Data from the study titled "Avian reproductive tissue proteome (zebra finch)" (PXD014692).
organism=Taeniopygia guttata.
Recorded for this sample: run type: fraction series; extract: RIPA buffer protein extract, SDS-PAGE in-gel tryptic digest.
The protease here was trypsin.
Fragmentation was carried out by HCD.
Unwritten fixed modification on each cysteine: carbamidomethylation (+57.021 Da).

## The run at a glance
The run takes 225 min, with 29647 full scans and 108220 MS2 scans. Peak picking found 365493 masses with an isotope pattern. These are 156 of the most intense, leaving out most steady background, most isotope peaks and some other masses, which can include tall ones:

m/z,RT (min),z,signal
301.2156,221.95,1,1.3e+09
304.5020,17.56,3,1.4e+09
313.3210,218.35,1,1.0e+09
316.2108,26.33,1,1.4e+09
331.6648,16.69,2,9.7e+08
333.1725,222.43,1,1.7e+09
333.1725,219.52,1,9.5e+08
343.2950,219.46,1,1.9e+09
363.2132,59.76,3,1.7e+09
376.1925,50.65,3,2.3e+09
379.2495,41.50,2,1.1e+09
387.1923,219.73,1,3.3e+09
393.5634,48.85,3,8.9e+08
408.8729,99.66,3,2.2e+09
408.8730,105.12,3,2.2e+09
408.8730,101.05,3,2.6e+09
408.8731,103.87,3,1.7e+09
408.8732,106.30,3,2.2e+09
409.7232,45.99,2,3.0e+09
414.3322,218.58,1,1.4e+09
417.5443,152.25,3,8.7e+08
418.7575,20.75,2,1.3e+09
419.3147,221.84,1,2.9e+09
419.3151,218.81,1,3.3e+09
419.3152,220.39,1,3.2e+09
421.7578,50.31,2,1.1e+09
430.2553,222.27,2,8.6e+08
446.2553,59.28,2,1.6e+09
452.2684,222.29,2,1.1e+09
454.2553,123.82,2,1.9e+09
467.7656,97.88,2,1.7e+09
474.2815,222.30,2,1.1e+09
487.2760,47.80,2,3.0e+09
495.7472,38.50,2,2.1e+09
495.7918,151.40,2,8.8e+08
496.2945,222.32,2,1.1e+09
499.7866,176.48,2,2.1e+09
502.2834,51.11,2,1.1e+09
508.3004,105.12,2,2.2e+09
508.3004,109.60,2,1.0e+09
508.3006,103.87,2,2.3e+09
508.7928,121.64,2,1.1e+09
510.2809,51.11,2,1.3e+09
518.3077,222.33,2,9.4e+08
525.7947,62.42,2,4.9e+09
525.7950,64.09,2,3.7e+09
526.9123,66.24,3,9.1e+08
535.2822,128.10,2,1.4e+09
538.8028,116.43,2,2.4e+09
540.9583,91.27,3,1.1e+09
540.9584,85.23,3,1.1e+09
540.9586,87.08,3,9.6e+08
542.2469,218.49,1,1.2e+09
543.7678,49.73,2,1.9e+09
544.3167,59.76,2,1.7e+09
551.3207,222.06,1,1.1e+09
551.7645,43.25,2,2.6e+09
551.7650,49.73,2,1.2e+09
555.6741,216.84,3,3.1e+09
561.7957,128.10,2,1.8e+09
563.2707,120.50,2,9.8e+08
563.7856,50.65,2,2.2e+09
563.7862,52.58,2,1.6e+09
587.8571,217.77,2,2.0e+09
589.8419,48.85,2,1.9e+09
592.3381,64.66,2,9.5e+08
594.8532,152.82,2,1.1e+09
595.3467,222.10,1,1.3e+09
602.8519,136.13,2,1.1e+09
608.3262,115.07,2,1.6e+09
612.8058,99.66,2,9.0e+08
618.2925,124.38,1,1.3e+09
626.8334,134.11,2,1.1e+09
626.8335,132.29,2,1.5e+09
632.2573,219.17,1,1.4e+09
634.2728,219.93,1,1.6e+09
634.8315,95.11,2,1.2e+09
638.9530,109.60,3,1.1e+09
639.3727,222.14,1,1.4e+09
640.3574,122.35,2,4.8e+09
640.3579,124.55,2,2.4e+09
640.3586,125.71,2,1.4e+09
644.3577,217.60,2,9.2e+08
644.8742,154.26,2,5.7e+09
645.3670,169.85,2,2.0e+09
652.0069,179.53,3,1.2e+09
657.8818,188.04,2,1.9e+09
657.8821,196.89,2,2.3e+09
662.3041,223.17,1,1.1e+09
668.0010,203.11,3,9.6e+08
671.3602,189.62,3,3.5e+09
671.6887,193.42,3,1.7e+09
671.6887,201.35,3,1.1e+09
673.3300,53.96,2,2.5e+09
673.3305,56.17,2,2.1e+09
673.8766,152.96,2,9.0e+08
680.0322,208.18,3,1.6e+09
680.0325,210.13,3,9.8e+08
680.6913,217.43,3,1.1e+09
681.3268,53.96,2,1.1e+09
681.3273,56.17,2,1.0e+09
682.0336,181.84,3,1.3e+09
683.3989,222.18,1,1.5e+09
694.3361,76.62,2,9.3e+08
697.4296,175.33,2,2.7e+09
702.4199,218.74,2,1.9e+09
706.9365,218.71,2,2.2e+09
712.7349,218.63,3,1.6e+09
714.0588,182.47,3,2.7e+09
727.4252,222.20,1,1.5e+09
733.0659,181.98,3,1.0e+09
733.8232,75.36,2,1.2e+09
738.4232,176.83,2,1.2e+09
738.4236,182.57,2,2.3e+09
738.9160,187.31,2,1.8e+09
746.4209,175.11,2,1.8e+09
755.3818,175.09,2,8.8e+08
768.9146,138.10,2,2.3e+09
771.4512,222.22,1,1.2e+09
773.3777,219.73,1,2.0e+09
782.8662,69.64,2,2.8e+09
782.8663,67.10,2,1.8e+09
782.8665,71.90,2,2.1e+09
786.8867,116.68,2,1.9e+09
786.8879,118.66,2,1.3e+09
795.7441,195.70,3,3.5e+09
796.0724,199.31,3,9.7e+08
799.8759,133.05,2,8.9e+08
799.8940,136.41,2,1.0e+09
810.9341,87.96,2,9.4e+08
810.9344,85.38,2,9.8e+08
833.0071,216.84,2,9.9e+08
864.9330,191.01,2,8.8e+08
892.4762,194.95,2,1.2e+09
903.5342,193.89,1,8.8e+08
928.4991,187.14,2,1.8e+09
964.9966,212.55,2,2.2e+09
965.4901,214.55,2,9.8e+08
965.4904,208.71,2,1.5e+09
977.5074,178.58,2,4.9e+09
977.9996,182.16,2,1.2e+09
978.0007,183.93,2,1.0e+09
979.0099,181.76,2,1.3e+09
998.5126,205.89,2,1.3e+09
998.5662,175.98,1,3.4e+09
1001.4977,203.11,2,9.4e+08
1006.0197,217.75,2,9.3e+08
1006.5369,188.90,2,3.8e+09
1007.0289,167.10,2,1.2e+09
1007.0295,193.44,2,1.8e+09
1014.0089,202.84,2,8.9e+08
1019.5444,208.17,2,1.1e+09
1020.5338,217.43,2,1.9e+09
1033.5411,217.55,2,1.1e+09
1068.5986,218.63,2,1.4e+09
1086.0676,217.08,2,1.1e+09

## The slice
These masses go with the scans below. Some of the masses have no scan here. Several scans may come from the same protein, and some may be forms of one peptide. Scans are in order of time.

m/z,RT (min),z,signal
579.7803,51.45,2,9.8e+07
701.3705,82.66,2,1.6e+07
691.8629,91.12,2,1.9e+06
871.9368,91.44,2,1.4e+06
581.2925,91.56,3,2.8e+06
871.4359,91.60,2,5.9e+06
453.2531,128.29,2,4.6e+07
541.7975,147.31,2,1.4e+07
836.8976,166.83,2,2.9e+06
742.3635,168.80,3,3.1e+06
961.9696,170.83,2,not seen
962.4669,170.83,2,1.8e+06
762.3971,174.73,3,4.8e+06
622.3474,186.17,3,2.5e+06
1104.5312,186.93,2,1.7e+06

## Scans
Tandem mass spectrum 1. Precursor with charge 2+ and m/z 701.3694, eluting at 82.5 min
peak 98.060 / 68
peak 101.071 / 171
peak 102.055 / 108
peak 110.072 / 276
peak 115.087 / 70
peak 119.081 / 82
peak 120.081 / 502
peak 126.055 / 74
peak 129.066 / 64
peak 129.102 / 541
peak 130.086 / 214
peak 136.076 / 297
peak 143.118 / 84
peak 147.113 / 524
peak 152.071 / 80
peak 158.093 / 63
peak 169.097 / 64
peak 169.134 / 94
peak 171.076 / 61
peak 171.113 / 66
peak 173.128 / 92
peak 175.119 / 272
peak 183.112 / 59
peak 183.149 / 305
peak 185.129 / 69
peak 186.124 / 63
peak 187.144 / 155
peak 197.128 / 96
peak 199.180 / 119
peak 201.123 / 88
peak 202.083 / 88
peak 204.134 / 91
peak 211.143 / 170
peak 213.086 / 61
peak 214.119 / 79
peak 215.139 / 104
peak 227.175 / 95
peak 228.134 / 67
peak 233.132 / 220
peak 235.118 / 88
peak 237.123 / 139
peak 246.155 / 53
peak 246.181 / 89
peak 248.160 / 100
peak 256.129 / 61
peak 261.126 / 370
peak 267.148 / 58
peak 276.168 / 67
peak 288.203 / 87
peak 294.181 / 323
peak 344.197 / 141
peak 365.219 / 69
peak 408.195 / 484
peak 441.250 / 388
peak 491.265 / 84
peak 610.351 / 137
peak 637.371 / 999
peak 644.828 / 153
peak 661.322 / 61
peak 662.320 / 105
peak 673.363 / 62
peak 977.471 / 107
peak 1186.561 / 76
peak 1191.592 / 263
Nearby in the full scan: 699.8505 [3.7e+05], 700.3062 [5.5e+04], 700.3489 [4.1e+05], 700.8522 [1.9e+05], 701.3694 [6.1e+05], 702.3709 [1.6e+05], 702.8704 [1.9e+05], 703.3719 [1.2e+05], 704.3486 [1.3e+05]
Top hit: IPPDAELQYEVK
Certainty: 0.55
Runners-up: n/a
Source protein: peptidylprolyl isomerase (FKBP4, H0ZSE5), if the peptide is right
Ion assignments: 129.102 [y1-18] | 147.113 [y1] | 183.149 [a2] | 136.076 [immonium Y] | 1191.592 [y10] | 130.086 [y1-17] | 101.071 [immonium Q] | 211.143 [b2] | 644.828 [y11(2+)] | 102.055 [immonium E] | 246.181 [y2]

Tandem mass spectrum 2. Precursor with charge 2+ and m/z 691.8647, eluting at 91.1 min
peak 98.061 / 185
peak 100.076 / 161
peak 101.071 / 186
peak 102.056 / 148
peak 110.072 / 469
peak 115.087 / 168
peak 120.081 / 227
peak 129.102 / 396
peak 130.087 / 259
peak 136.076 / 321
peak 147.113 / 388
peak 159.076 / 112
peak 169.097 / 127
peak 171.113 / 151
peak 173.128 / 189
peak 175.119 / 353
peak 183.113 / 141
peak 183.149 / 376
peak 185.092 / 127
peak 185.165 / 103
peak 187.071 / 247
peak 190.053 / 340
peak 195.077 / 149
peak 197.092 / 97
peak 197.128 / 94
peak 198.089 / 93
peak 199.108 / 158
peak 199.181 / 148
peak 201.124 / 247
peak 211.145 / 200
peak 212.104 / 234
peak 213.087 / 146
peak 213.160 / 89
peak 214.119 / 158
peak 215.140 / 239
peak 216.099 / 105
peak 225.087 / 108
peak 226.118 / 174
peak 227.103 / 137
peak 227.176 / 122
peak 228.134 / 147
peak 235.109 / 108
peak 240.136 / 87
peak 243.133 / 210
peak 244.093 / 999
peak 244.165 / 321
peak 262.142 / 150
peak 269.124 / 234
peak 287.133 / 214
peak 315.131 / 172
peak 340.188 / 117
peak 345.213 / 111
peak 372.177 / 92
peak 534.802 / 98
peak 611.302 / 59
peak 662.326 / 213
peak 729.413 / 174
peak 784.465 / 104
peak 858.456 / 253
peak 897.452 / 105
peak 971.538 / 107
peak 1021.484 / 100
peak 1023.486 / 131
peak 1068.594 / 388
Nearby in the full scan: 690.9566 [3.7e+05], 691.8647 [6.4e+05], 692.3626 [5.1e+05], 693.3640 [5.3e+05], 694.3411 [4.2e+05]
Top hit: ADGAPLEGVDITPK
Certainty: 0.99
Runners-up: n/a
Source protein: peptidylprolyl isomerase (FKBP4, H0ZSE5)
Ion assignments: 244.093 [b3] | 129.102 [y1-18] | 147.113 [y1] | 1068.594 [y10] | 244.165 [y2] | 130.087 [y1-17] | 858.456 [y8] | 187.071 [b2] | 287.133 [a4] | 226.118 [GAP internal] | 729.413 [y7] | 315.131 [b4] | 102.056 [immonium E] | 340.188 [PLE internal] | 159.076 [a2] | 345.213 [y3] | 971.538 [y9] | 216.099 [a3] | 534.802 [y10(2+)] | 611.302 [PLEGVD internal]

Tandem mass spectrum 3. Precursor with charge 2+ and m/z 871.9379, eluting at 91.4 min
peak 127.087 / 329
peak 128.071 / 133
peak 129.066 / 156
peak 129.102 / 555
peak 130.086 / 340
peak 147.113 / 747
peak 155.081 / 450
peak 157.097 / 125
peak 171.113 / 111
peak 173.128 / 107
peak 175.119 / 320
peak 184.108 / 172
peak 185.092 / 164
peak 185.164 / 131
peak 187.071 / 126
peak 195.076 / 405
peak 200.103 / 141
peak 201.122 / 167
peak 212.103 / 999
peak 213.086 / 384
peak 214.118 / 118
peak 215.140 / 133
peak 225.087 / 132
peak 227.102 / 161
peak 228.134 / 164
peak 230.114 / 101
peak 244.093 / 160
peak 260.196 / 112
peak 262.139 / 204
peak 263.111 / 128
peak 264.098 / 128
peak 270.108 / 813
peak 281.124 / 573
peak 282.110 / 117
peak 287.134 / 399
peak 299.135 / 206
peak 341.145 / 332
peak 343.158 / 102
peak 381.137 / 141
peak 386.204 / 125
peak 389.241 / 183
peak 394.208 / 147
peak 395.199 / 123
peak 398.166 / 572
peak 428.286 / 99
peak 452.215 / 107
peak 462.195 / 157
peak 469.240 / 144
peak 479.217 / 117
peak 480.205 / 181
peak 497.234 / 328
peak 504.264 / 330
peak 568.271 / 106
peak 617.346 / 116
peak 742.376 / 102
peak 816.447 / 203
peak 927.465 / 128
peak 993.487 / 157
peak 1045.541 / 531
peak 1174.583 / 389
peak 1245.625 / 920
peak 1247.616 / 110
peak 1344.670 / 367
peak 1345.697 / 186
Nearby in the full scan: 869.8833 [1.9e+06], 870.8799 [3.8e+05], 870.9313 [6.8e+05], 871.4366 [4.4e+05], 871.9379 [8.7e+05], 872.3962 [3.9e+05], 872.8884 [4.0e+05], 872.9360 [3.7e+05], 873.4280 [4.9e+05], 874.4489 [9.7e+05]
Top hit: GPDQVAETQAQIDELK as its M+1 isotope
Certainty: 0.99
Runners-up: n/a
Source protein: Vesicle-associated membrane protein 7 (VAMP7, A0A674GQ44)
Ion assignments: 212.103 [TQ-18 internal] | 1245.625 [y11] | 270.108 [b3] | 147.113 [y1] | 398.166 [b4] | 129.102 [y1-18] | 1045.541 [y9] | 155.081 [b2] | 1174.583 [y10] | 213.086 [PD internal] | 130.086 [y1-17] | 341.145 [PDQ internal] | 504.264 [y4] | 127.087 [a2] | 497.234 [b5] | 816.447 [y7] | 389.241 [y3] | 480.205 [b5-17] | 185.092 [PD-28 internal] | 228.134 [QV internal] | 244.093 [DQ internal] | 469.240 [a5] | 381.137 [b4-17] | 200.103 [QA internal] | 927.465 [y8-17] | 479.217 [b5-18] | 617.346 [y5] | 260.196 [y2] | 171.113 [VA internal] | 568.271 [b6] | 343.158 [DQV internal] | 230.114 [TQ internal]

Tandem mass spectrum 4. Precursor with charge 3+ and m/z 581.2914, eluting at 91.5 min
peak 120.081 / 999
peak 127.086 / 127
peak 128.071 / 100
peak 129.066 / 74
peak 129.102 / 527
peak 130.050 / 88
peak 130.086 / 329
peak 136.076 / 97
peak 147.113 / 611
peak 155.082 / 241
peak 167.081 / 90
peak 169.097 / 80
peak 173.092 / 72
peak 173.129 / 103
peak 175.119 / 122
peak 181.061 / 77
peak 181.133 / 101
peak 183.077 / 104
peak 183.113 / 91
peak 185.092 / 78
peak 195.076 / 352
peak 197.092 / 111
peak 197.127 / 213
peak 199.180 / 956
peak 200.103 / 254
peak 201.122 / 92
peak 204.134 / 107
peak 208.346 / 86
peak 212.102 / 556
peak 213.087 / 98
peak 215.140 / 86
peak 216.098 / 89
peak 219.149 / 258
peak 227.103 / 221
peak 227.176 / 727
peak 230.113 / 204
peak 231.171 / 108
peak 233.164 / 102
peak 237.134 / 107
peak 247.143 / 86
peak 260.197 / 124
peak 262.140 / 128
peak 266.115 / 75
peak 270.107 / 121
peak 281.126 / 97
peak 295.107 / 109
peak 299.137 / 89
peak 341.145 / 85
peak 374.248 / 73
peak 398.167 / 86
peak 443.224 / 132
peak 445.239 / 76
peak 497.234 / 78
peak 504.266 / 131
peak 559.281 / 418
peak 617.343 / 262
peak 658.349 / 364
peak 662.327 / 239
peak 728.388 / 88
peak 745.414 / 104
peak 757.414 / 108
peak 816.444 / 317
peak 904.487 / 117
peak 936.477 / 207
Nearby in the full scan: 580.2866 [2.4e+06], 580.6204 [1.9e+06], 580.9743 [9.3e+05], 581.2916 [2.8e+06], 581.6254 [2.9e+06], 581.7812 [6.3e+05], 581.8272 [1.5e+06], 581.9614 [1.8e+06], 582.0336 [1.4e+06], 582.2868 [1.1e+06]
Top hit: GPDQVAETQAQIDELK
Certainty: 0.99
Runners-up: n/a
Source protein: Vesicle-associated membrane protein 7 (VAMP7, A0A674GQ44)
Ion assignments: 147.113 [y1] | 129.102 [y1-18] | 130.086 [y1-17] | 816.444 [y7] | 617.343 [y5] | 155.082 [b2] | 504.266 [y4] | 127.086 [a2] | 260.197 [y2] | 270.107 [b3] | 745.414 [y6] | 728.388 [y6-17] | 398.167 [b4] | 341.145 [PDQ internal] | 497.234 [b5]

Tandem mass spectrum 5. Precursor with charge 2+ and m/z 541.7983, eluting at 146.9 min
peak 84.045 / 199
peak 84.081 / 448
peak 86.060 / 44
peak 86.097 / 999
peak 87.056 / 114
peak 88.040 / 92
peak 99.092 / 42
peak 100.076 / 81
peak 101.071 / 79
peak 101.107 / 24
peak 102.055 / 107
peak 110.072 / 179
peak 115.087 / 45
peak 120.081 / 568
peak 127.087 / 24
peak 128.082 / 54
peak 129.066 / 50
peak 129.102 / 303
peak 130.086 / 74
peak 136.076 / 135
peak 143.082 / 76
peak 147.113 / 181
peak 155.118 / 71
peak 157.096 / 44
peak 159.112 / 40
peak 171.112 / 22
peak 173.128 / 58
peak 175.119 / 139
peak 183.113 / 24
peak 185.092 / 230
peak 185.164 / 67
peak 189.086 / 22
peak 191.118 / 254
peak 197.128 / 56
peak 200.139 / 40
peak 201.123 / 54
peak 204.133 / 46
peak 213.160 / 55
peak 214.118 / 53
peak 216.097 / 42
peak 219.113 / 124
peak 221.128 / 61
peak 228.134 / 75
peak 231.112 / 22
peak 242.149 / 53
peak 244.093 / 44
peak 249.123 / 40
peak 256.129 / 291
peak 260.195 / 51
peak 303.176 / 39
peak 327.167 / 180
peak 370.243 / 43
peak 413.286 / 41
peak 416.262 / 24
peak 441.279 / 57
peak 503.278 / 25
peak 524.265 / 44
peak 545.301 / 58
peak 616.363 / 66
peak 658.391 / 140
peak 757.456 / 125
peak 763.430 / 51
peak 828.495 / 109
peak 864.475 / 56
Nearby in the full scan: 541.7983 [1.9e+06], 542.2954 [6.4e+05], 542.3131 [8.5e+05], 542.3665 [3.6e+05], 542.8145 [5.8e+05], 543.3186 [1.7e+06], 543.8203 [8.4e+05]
Top hit: AFTFLNEIK
Certainty: 0.99
Runners-up: n/a
Source protein: Vesicle-associated membrane protein 7 (VAMP7, A0A674GQ44)
Ion assignments: 86.097 [immonium L/I] | 120.081 [immonium F] | 84.081 [immonium K-17] | 129.102 [y1-18] | 191.118 [a2] | 84.045 [immonium E-18] | 147.113 [y1] | 219.113 [b2] | 87.056 [immonium N] | 102.055 [immonium E] | 130.086 [y1-17] | 616.363 [y5] | 864.475 [y7] | 763.430 [y6] | 260.195 [y2] | 503.278 [y4] | 101.107 [immonium K]

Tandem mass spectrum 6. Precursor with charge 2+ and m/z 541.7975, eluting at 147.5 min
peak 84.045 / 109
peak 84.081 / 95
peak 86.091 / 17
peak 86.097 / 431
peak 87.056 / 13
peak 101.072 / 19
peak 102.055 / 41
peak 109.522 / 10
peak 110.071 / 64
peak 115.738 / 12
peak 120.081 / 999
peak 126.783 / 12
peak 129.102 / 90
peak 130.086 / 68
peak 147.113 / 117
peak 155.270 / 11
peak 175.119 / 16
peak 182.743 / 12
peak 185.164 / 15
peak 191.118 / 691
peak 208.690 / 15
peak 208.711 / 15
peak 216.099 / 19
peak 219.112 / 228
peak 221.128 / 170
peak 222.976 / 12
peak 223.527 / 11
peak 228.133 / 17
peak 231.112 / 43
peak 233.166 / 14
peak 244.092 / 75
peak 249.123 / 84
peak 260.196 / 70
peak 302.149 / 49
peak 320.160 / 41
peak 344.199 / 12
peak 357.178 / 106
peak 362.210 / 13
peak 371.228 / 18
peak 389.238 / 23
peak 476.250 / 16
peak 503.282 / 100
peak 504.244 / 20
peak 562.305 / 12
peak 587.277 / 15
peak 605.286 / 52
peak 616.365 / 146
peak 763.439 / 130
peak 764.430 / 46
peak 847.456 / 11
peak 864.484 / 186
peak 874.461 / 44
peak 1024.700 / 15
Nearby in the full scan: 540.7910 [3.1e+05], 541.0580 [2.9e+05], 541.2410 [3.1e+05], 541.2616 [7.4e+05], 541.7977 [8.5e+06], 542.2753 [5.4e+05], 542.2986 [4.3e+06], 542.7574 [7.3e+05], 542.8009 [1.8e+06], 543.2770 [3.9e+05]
The same precursor as scan 5. Recurring here: that scan's b2, y1, y2, y4, y5, y6 and y7.
Top hit: AFTFLNEIK
Certainty: 0.99
Runners-up: n/a
Source protein: Vesicle-associated membrane protein 7 (VAMP7, A0A674GQ44)
Ion assignments: 120.081 [immonium F] | 191.118 [a2] | 86.097 [immonium L/I] | 219.112 [b2] | 864.484 [y7] | 221.128 [FT-28 internal] | 616.365 [y5] | 763.439 [y6] | 147.113 [y1] | 84.045 [immonium E-18] | 357.178 [LNE internal] | 503.282 [y4] | 84.081 [immonium K-17] | 129.102 [y1-18] | 249.123 [FT internal] | 244.092 [NE internal] | 260.196 [y2] | 130.086 [y1-17] | 302.149 [b3-18] | 231.112 [FT-18 internal] | 320.160 [b3] | 102.055 [immonium E] | 389.238 [y3] | 504.244 [FLNE internal] | 216.099 [NE-28 internal] | 371.228 [y3-18] | 228.133 [LN internal] | 476.250 [TFLN internal] | 362.210 [TFL internal] | 87.056 [immonium N] | 562.305 [b5-18] | 847.456 [y7-17]

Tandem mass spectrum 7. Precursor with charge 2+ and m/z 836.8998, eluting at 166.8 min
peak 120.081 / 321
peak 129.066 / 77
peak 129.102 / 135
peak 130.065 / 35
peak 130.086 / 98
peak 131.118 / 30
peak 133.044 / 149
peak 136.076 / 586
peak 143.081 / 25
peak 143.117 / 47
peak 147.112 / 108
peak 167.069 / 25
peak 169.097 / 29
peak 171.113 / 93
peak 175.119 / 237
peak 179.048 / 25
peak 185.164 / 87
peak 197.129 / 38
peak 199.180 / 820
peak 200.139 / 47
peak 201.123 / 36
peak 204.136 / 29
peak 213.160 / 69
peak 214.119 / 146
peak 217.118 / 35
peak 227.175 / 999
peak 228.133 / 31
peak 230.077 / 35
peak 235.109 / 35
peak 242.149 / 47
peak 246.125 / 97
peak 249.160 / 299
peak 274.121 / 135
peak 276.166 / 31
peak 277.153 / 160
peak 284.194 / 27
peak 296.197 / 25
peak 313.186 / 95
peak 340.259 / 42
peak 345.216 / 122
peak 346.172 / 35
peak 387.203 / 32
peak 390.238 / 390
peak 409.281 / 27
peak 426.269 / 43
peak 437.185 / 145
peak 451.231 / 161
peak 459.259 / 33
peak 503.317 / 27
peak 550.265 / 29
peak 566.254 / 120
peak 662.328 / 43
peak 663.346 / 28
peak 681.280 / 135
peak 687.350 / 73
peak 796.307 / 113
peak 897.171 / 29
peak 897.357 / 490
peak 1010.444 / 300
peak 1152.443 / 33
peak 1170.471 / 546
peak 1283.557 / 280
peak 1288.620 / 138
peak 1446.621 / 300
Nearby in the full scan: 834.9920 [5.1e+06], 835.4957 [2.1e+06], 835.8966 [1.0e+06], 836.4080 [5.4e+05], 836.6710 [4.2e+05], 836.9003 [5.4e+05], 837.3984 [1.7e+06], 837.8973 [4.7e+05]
Top hit: IIYLCITDDDFER
Certainty: 0.99
Runners-up: n/a
Source protein: Vesicle-associated membrane protein 7 (VAMP7, A0A674GQ44)
Ion assignments: 227.175 [b2] | 199.180 [a2] | 136.076 [immonium Y] | 1170.471 [y9] | 897.357 [y7] | 390.238 [b3] | 120.081 [immonium F] | 1446.621 [y11] | 1010.444 [y8] | 249.160 [IY-28 internal] | 1283.557 [y10] | 175.119 [y1] | 451.231 [y3] | 277.153 [IY internal] | 133.044 [immonium C(cam)] | 437.185 [YLC internal] | 274.121 [LC internal] | 681.280 [y5] | 566.254 [y4] | 796.307 [y6] | 246.125 [LC-28 internal] | 387.203 [LCI internal] | 550.265 [IYLC internal] | 663.346 [b5] | 503.317 [b4]

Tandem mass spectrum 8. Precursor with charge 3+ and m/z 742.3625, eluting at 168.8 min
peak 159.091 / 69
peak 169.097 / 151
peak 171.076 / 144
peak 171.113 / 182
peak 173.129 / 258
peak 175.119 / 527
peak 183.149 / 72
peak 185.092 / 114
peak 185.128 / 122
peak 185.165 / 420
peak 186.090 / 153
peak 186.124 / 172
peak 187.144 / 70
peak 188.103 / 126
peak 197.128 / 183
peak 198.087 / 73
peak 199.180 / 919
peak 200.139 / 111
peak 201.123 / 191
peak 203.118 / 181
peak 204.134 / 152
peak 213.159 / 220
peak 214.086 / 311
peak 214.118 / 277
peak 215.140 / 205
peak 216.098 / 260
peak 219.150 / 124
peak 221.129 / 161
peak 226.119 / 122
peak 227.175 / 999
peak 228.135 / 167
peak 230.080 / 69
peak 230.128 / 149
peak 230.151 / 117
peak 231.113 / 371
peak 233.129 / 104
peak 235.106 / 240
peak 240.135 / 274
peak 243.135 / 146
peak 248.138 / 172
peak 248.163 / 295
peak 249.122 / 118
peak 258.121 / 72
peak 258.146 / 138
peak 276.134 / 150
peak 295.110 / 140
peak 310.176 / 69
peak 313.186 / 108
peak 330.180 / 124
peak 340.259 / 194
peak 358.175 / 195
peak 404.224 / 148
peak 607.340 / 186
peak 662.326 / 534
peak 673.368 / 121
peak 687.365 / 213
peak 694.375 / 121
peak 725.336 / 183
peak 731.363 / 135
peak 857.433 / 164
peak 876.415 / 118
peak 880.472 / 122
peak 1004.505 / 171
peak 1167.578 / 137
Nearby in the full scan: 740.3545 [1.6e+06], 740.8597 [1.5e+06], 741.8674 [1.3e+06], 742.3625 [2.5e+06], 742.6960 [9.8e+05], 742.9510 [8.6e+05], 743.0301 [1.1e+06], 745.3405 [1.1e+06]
Top hit: QFVVFEGNHYFYSPYVTK
Certainty: 0.90
Runners-up: n/a
Source protein: Dolichyl-diphosphooligosaccharide--protein glycosyltransferase subunit 1 (RPN1, A0A674GML5)
Ion assignments: 248.163 [y2] | 358.175 [b3-17] | 607.340 [y5] | 248.138 [a2] | 1004.505 [y8] | 857.433 [y7] | 276.134 [b2] | 1167.578 [y9] | 694.375 [y6] | 876.415 [y14(2+)] | 230.151 [y2-18] | 258.121 [b2-18]

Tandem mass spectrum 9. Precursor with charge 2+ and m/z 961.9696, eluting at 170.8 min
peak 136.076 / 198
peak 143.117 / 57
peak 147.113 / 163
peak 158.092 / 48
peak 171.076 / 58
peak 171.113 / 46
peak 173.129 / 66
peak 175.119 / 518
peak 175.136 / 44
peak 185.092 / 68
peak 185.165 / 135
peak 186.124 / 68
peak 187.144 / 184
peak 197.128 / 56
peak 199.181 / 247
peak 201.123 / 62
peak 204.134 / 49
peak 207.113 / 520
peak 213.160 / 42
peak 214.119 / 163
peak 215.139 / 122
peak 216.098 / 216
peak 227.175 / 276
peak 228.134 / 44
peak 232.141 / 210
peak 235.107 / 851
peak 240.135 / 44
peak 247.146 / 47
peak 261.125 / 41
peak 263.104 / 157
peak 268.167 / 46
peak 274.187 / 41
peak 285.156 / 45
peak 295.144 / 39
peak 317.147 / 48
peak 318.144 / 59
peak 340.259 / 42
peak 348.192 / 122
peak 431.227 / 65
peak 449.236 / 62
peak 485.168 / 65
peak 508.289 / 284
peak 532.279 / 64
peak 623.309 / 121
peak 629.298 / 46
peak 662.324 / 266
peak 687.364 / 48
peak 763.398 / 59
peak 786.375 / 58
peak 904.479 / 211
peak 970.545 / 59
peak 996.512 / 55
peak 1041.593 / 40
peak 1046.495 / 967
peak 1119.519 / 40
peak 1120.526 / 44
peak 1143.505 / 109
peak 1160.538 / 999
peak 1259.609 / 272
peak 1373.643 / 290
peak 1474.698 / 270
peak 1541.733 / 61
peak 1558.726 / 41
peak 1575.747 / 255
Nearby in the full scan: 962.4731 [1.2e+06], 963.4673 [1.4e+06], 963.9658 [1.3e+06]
Top hit: SFITTNVNPYYDSFVR
Certainty: 0.99
Runners-up: n/a
Source protein: Leucine--tRNA ligase, cytoplasmic (LARS1, H0YPC3)
Ion assignments: 1160.538 [y9] | 1046.495 [y8] | 235.107 [b2] | 207.113 [a2] | 175.119 [y1] | 1373.643 [y11] | 508.289 [y4] | 1259.609 [y10] | 1474.698 [y12] | 1575.747 [y13] | 216.098 [TN internal] | 136.076 [immonium Y] | 187.144 [IT-28 internal] | 214.119 [NV internal] | 348.192 [b3] | 215.139 [IT internal] | 623.309 [y5] | 1143.505 [y9-17] | 186.124 [NV-28 internal] | 431.227 [b4-18] | 532.279 [b5-18] | 449.236 [b4] | 763.398 [b7] | 786.375 [y6] | 197.128 [IT-18 internal] | 158.092 [y1-17] | 317.147 [TTN internal] | 247.146 [FV internal] | 1120.526 [b10-17] | 274.187 [y2] | 261.125 [PY internal] | 1558.726 [y13-17]

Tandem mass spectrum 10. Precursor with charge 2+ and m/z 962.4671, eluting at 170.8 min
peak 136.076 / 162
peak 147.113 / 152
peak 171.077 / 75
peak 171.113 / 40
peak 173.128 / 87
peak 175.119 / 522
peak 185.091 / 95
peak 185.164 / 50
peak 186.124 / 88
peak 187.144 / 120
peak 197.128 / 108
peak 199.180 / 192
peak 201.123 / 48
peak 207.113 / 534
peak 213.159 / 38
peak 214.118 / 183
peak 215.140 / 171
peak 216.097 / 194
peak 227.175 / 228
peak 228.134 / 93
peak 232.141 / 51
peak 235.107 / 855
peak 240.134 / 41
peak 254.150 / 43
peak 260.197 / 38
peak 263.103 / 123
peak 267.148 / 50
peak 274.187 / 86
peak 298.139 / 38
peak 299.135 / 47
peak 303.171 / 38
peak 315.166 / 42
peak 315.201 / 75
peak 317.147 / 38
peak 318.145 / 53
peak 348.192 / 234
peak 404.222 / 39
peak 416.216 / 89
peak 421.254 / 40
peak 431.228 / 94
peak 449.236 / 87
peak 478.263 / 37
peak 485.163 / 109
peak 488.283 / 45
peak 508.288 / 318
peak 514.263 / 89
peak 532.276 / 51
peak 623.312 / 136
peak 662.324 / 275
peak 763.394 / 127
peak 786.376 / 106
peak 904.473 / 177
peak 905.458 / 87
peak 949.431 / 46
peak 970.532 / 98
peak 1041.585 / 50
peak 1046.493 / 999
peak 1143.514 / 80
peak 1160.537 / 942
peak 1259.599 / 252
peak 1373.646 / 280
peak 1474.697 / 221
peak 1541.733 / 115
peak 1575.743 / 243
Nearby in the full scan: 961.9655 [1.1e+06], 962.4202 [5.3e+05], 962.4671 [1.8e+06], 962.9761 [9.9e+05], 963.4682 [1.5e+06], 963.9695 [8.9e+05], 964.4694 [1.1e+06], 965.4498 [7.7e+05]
Top hit: SFITTNVNPYYDSFVR as its M+1 isotope
Certainty: 0.99
Runners-up: n/a
Source protein: Leucine--tRNA ligase, cytoplasmic (LARS1, H0YPC3)
Ion assignments: 1046.493 [y8] | 1160.537 [y9] | 235.107 [b2] | 207.113 [a2] | 175.119 [y1] | 508.288 [y4] | 1373.646 [y11] | 1259.599 [y10] | 1575.743 [y13] | 348.192 [b3] | 1474.697 [y12] | 216.097 [TN internal] | 214.118 [NV internal] | 215.140 [IT internal] | 136.076 [immonium Y] | 623.312 [y5] | 763.394 [b7] | 187.144 [IT-28 internal] | 197.128 [IT-18 internal] | 786.376 [y6] | 431.228 [b4-18] | 416.216 [TTNV internal] | 186.124 [NV-28 internal] | 449.236 [b4] | 274.187 [y2] | 1143.514 [y9-17] | 532.276 [b5-18] | 299.135 [TTN-18 internal] | 949.431 [y7] | 315.166 [TNV internal] | 421.254 [y3] | 317.147 [TTN internal]

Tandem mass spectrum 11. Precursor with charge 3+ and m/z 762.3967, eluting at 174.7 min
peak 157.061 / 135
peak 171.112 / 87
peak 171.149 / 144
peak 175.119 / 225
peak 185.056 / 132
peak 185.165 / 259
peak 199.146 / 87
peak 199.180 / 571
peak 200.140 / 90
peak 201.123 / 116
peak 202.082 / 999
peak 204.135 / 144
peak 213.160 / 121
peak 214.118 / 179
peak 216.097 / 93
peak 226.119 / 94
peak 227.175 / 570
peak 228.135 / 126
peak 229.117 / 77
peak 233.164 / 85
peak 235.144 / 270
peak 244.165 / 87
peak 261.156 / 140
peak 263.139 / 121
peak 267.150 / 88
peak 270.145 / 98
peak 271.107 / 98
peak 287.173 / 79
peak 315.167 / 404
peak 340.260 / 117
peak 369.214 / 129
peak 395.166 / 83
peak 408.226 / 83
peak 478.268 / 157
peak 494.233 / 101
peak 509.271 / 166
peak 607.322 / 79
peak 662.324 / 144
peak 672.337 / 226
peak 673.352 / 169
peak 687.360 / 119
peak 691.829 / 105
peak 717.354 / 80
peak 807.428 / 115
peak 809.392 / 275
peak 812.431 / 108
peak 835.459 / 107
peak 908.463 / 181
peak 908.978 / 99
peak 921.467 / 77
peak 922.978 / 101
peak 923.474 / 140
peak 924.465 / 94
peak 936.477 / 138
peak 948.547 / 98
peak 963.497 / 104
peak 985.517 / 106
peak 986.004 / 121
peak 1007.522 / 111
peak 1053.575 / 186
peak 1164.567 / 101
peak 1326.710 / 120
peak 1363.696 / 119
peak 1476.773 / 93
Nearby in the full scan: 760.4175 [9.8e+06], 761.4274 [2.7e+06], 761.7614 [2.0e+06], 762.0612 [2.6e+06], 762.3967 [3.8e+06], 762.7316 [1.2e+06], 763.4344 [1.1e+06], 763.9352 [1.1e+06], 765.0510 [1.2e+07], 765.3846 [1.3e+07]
Top hit: SNLVEQHIQDIVVHYTFNK as its M+1 isotope
Certainty: 0.98
Runners-up: n/a
Source protein: Dolichyl-diphosphooligosaccharide--protein glycosyltransferase subunit 1 (RPN1, A0A674GML5)
Ion assignments: 202.082 [b2] | 315.167 [b3] | 809.392 [y6] | 672.337 [y5] | 908.463 [y7] | 673.352 [y11-18(2+)] | 509.271 [y4] | 261.156 [y2] | 185.056 [b2-17] | 1363.696 [y11] | 807.428 [y13(2+)] | 1007.522 [y8] | 985.517 [y16(2+)] | 494.233 [VEQH internal] | 1164.567 [b10] | 1476.773 [y12] | 395.166 [EQH internal] | 408.226 [y3] | 287.173 [a3] | 921.467 [b8]

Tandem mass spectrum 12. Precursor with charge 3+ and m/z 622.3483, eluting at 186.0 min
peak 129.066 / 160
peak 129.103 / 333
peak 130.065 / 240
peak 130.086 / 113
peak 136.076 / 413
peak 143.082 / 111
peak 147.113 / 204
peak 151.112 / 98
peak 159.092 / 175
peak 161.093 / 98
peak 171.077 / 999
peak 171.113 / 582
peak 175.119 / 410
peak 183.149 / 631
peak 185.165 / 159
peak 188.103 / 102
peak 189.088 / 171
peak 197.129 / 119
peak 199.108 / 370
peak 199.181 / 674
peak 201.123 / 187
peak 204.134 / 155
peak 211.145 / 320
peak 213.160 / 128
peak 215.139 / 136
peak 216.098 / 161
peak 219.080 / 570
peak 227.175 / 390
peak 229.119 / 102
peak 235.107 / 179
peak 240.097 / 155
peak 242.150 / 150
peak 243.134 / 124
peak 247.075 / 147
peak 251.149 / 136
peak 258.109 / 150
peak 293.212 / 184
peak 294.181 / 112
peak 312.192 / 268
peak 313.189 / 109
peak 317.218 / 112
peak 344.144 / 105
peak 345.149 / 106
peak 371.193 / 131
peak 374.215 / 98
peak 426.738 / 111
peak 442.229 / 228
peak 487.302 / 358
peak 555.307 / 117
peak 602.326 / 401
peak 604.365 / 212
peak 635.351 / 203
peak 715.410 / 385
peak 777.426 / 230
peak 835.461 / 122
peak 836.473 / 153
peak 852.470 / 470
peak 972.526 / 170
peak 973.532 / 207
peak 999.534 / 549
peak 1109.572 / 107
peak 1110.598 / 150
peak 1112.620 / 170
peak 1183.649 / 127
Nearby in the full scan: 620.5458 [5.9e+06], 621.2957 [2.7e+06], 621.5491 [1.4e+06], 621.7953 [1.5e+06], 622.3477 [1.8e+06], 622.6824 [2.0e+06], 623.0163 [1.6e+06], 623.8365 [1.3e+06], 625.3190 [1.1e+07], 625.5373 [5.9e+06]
Top hit: TPILEQAIFHIDLAQR
Certainty: 0.99
Runners-up: n/a
Source protein: Leucine--tRNA ligase, cytoplasmic (LARS1, H0YPC3)
Ion assignments: 171.113 [a2] | 999.534 [y8] | 852.470 [y7] | 175.119 [y1] | 602.326 [y5] | 715.410 [y6] | 199.108 [b2] | 487.302 [y4] | 312.192 [b3] | 777.426 [y13(2+)] | 442.229 [LEQA internal] | 1112.620 [y9] | 371.193 [LEQ internal] | 1183.649 [y10] | 294.181 [b3-18] | 426.738 [y7(2+)] | 313.189 [QAI internal] | 374.215 [y3]

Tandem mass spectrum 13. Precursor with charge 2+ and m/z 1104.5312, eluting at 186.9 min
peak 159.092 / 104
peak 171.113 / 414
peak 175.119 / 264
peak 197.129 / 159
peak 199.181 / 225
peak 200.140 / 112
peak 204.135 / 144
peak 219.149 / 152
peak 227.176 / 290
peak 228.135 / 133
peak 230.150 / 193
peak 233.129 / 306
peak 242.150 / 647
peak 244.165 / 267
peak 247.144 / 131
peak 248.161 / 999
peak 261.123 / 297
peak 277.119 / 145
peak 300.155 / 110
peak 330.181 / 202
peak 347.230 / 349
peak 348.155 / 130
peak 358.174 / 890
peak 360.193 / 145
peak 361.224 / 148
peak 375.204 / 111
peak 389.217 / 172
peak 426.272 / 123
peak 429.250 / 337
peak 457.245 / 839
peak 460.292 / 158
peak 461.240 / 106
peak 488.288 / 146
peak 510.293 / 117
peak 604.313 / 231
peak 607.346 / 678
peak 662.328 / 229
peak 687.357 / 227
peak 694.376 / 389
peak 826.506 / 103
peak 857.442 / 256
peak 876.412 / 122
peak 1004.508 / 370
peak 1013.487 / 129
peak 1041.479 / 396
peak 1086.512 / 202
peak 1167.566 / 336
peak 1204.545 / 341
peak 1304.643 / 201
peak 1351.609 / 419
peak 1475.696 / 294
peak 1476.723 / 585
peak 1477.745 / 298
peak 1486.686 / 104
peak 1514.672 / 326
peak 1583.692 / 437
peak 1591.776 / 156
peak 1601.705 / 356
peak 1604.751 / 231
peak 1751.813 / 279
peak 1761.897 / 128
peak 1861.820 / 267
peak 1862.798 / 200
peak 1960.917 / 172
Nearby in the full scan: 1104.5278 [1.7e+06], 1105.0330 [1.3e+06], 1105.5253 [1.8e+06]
Compared with scan 8, the neutral mass is about 17.02 Da lighter. Shared peaks include that scan's y2, y5, y6, y7, y8, y9 and y14(2+).
Top hit: [Gln->pyro-Glu]-QFVVFEGNHYFYSPYVTK
Certainty: 0.99
Runners-up: n/a
Source protein: Dolichyl-diphosphooligosaccharide--protein glycosyltransferase subunit 1 (RPN1, A0A674GML5)
Ion assignments: 248.161 [y2] | 358.174 [b3] | 457.245 [b4] | 607.346 [y5] | 1583.692 [b13-18] | 1351.609 [b11] | 1041.479 [b9] | 694.376 [y6] | 1004.508 [y8] | 1601.705 [b13] | 347.230 [y3] | 1204.545 [b10] | 429.250 [a4] | 1167.566 [y9] | 1514.672 [b12] | 233.129 [PY-28 internal] | 261.123 [PY internal] | 1475.696 [y12] | 1751.813 [y14] | 1861.820 [b15] | 857.442 [y7] | 604.313 [b5] | 1604.751 [y13] | 330.181 [a3] | 1304.643 [y10] | 230.150 [y2-18] | 219.149 [FV-28 internal] | 360.193 [PYV internal] | 277.119 [FE internal] | 247.144 [FV internal] | 348.155 [YSP internal] | 1013.487 [a9] | 876.412 [y14(2+)] | 510.293 [y4] | 461.240 [PYVT internal] | 1486.686 [a12]

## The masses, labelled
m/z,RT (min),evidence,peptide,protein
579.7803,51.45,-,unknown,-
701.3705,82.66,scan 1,IPPDAELQYEVK (uncertain),"FKBP4, if the peptide is right"
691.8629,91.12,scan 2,ADGAPLEGVDITPK,FKBP4
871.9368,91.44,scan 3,GPDQVAETQAQIDELK as its M+1 isotope,VAMP7
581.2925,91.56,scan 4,GPDQVAETQAQIDELK,VAMP7
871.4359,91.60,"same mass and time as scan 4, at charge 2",GPDQVAETQAQIDELK,VAMP7
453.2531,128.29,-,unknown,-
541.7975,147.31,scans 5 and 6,AFTFLNEIK,VAMP7
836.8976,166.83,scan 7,IIYLCITDDDFER,VAMP7
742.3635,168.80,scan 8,QFVVFEGNHYFYSPYVTK,RPN1
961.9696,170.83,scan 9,SFITTNVNPYYDSFVR,LARS1
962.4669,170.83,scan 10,SFITTNVNPYYDSFVR as its M+1 isotope,LARS1
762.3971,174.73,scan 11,SNLVEQHIQDIVVHYTFNK as its M+1 isotope,RPN1
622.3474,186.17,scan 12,TPILEQAIFHIDLAQR,LARS1
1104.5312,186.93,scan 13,[Gln->pyro-Glu]-QFVVFEGNHYFYSPYVTK,RPN1

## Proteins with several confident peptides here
- Scans 3, 4, 5, 6 and 7: 3 peptides of Vesicle-associated membrane protein 7 (VAMP7, A0A674GQ44). These scans cover residues 118-130, 133-141 and 180-195 of its 278 residues.
- Scans 8, 11 and 13: 2 peptides of Dolichyl-diphosphooligosaccharide--protein glycosyltransferase subunit 1 (RPN1, A0A674GML5). These scans cover residues 143-160 and 405-423 of its 598 residues.
- Scans 9, 10 and 12: 2 peptides of Leucine--tRNA ligase, cytoplasmic (LARS1, H0YPC3). These scans cover residues 205-220 and 1140-1155 of its 1177 residues.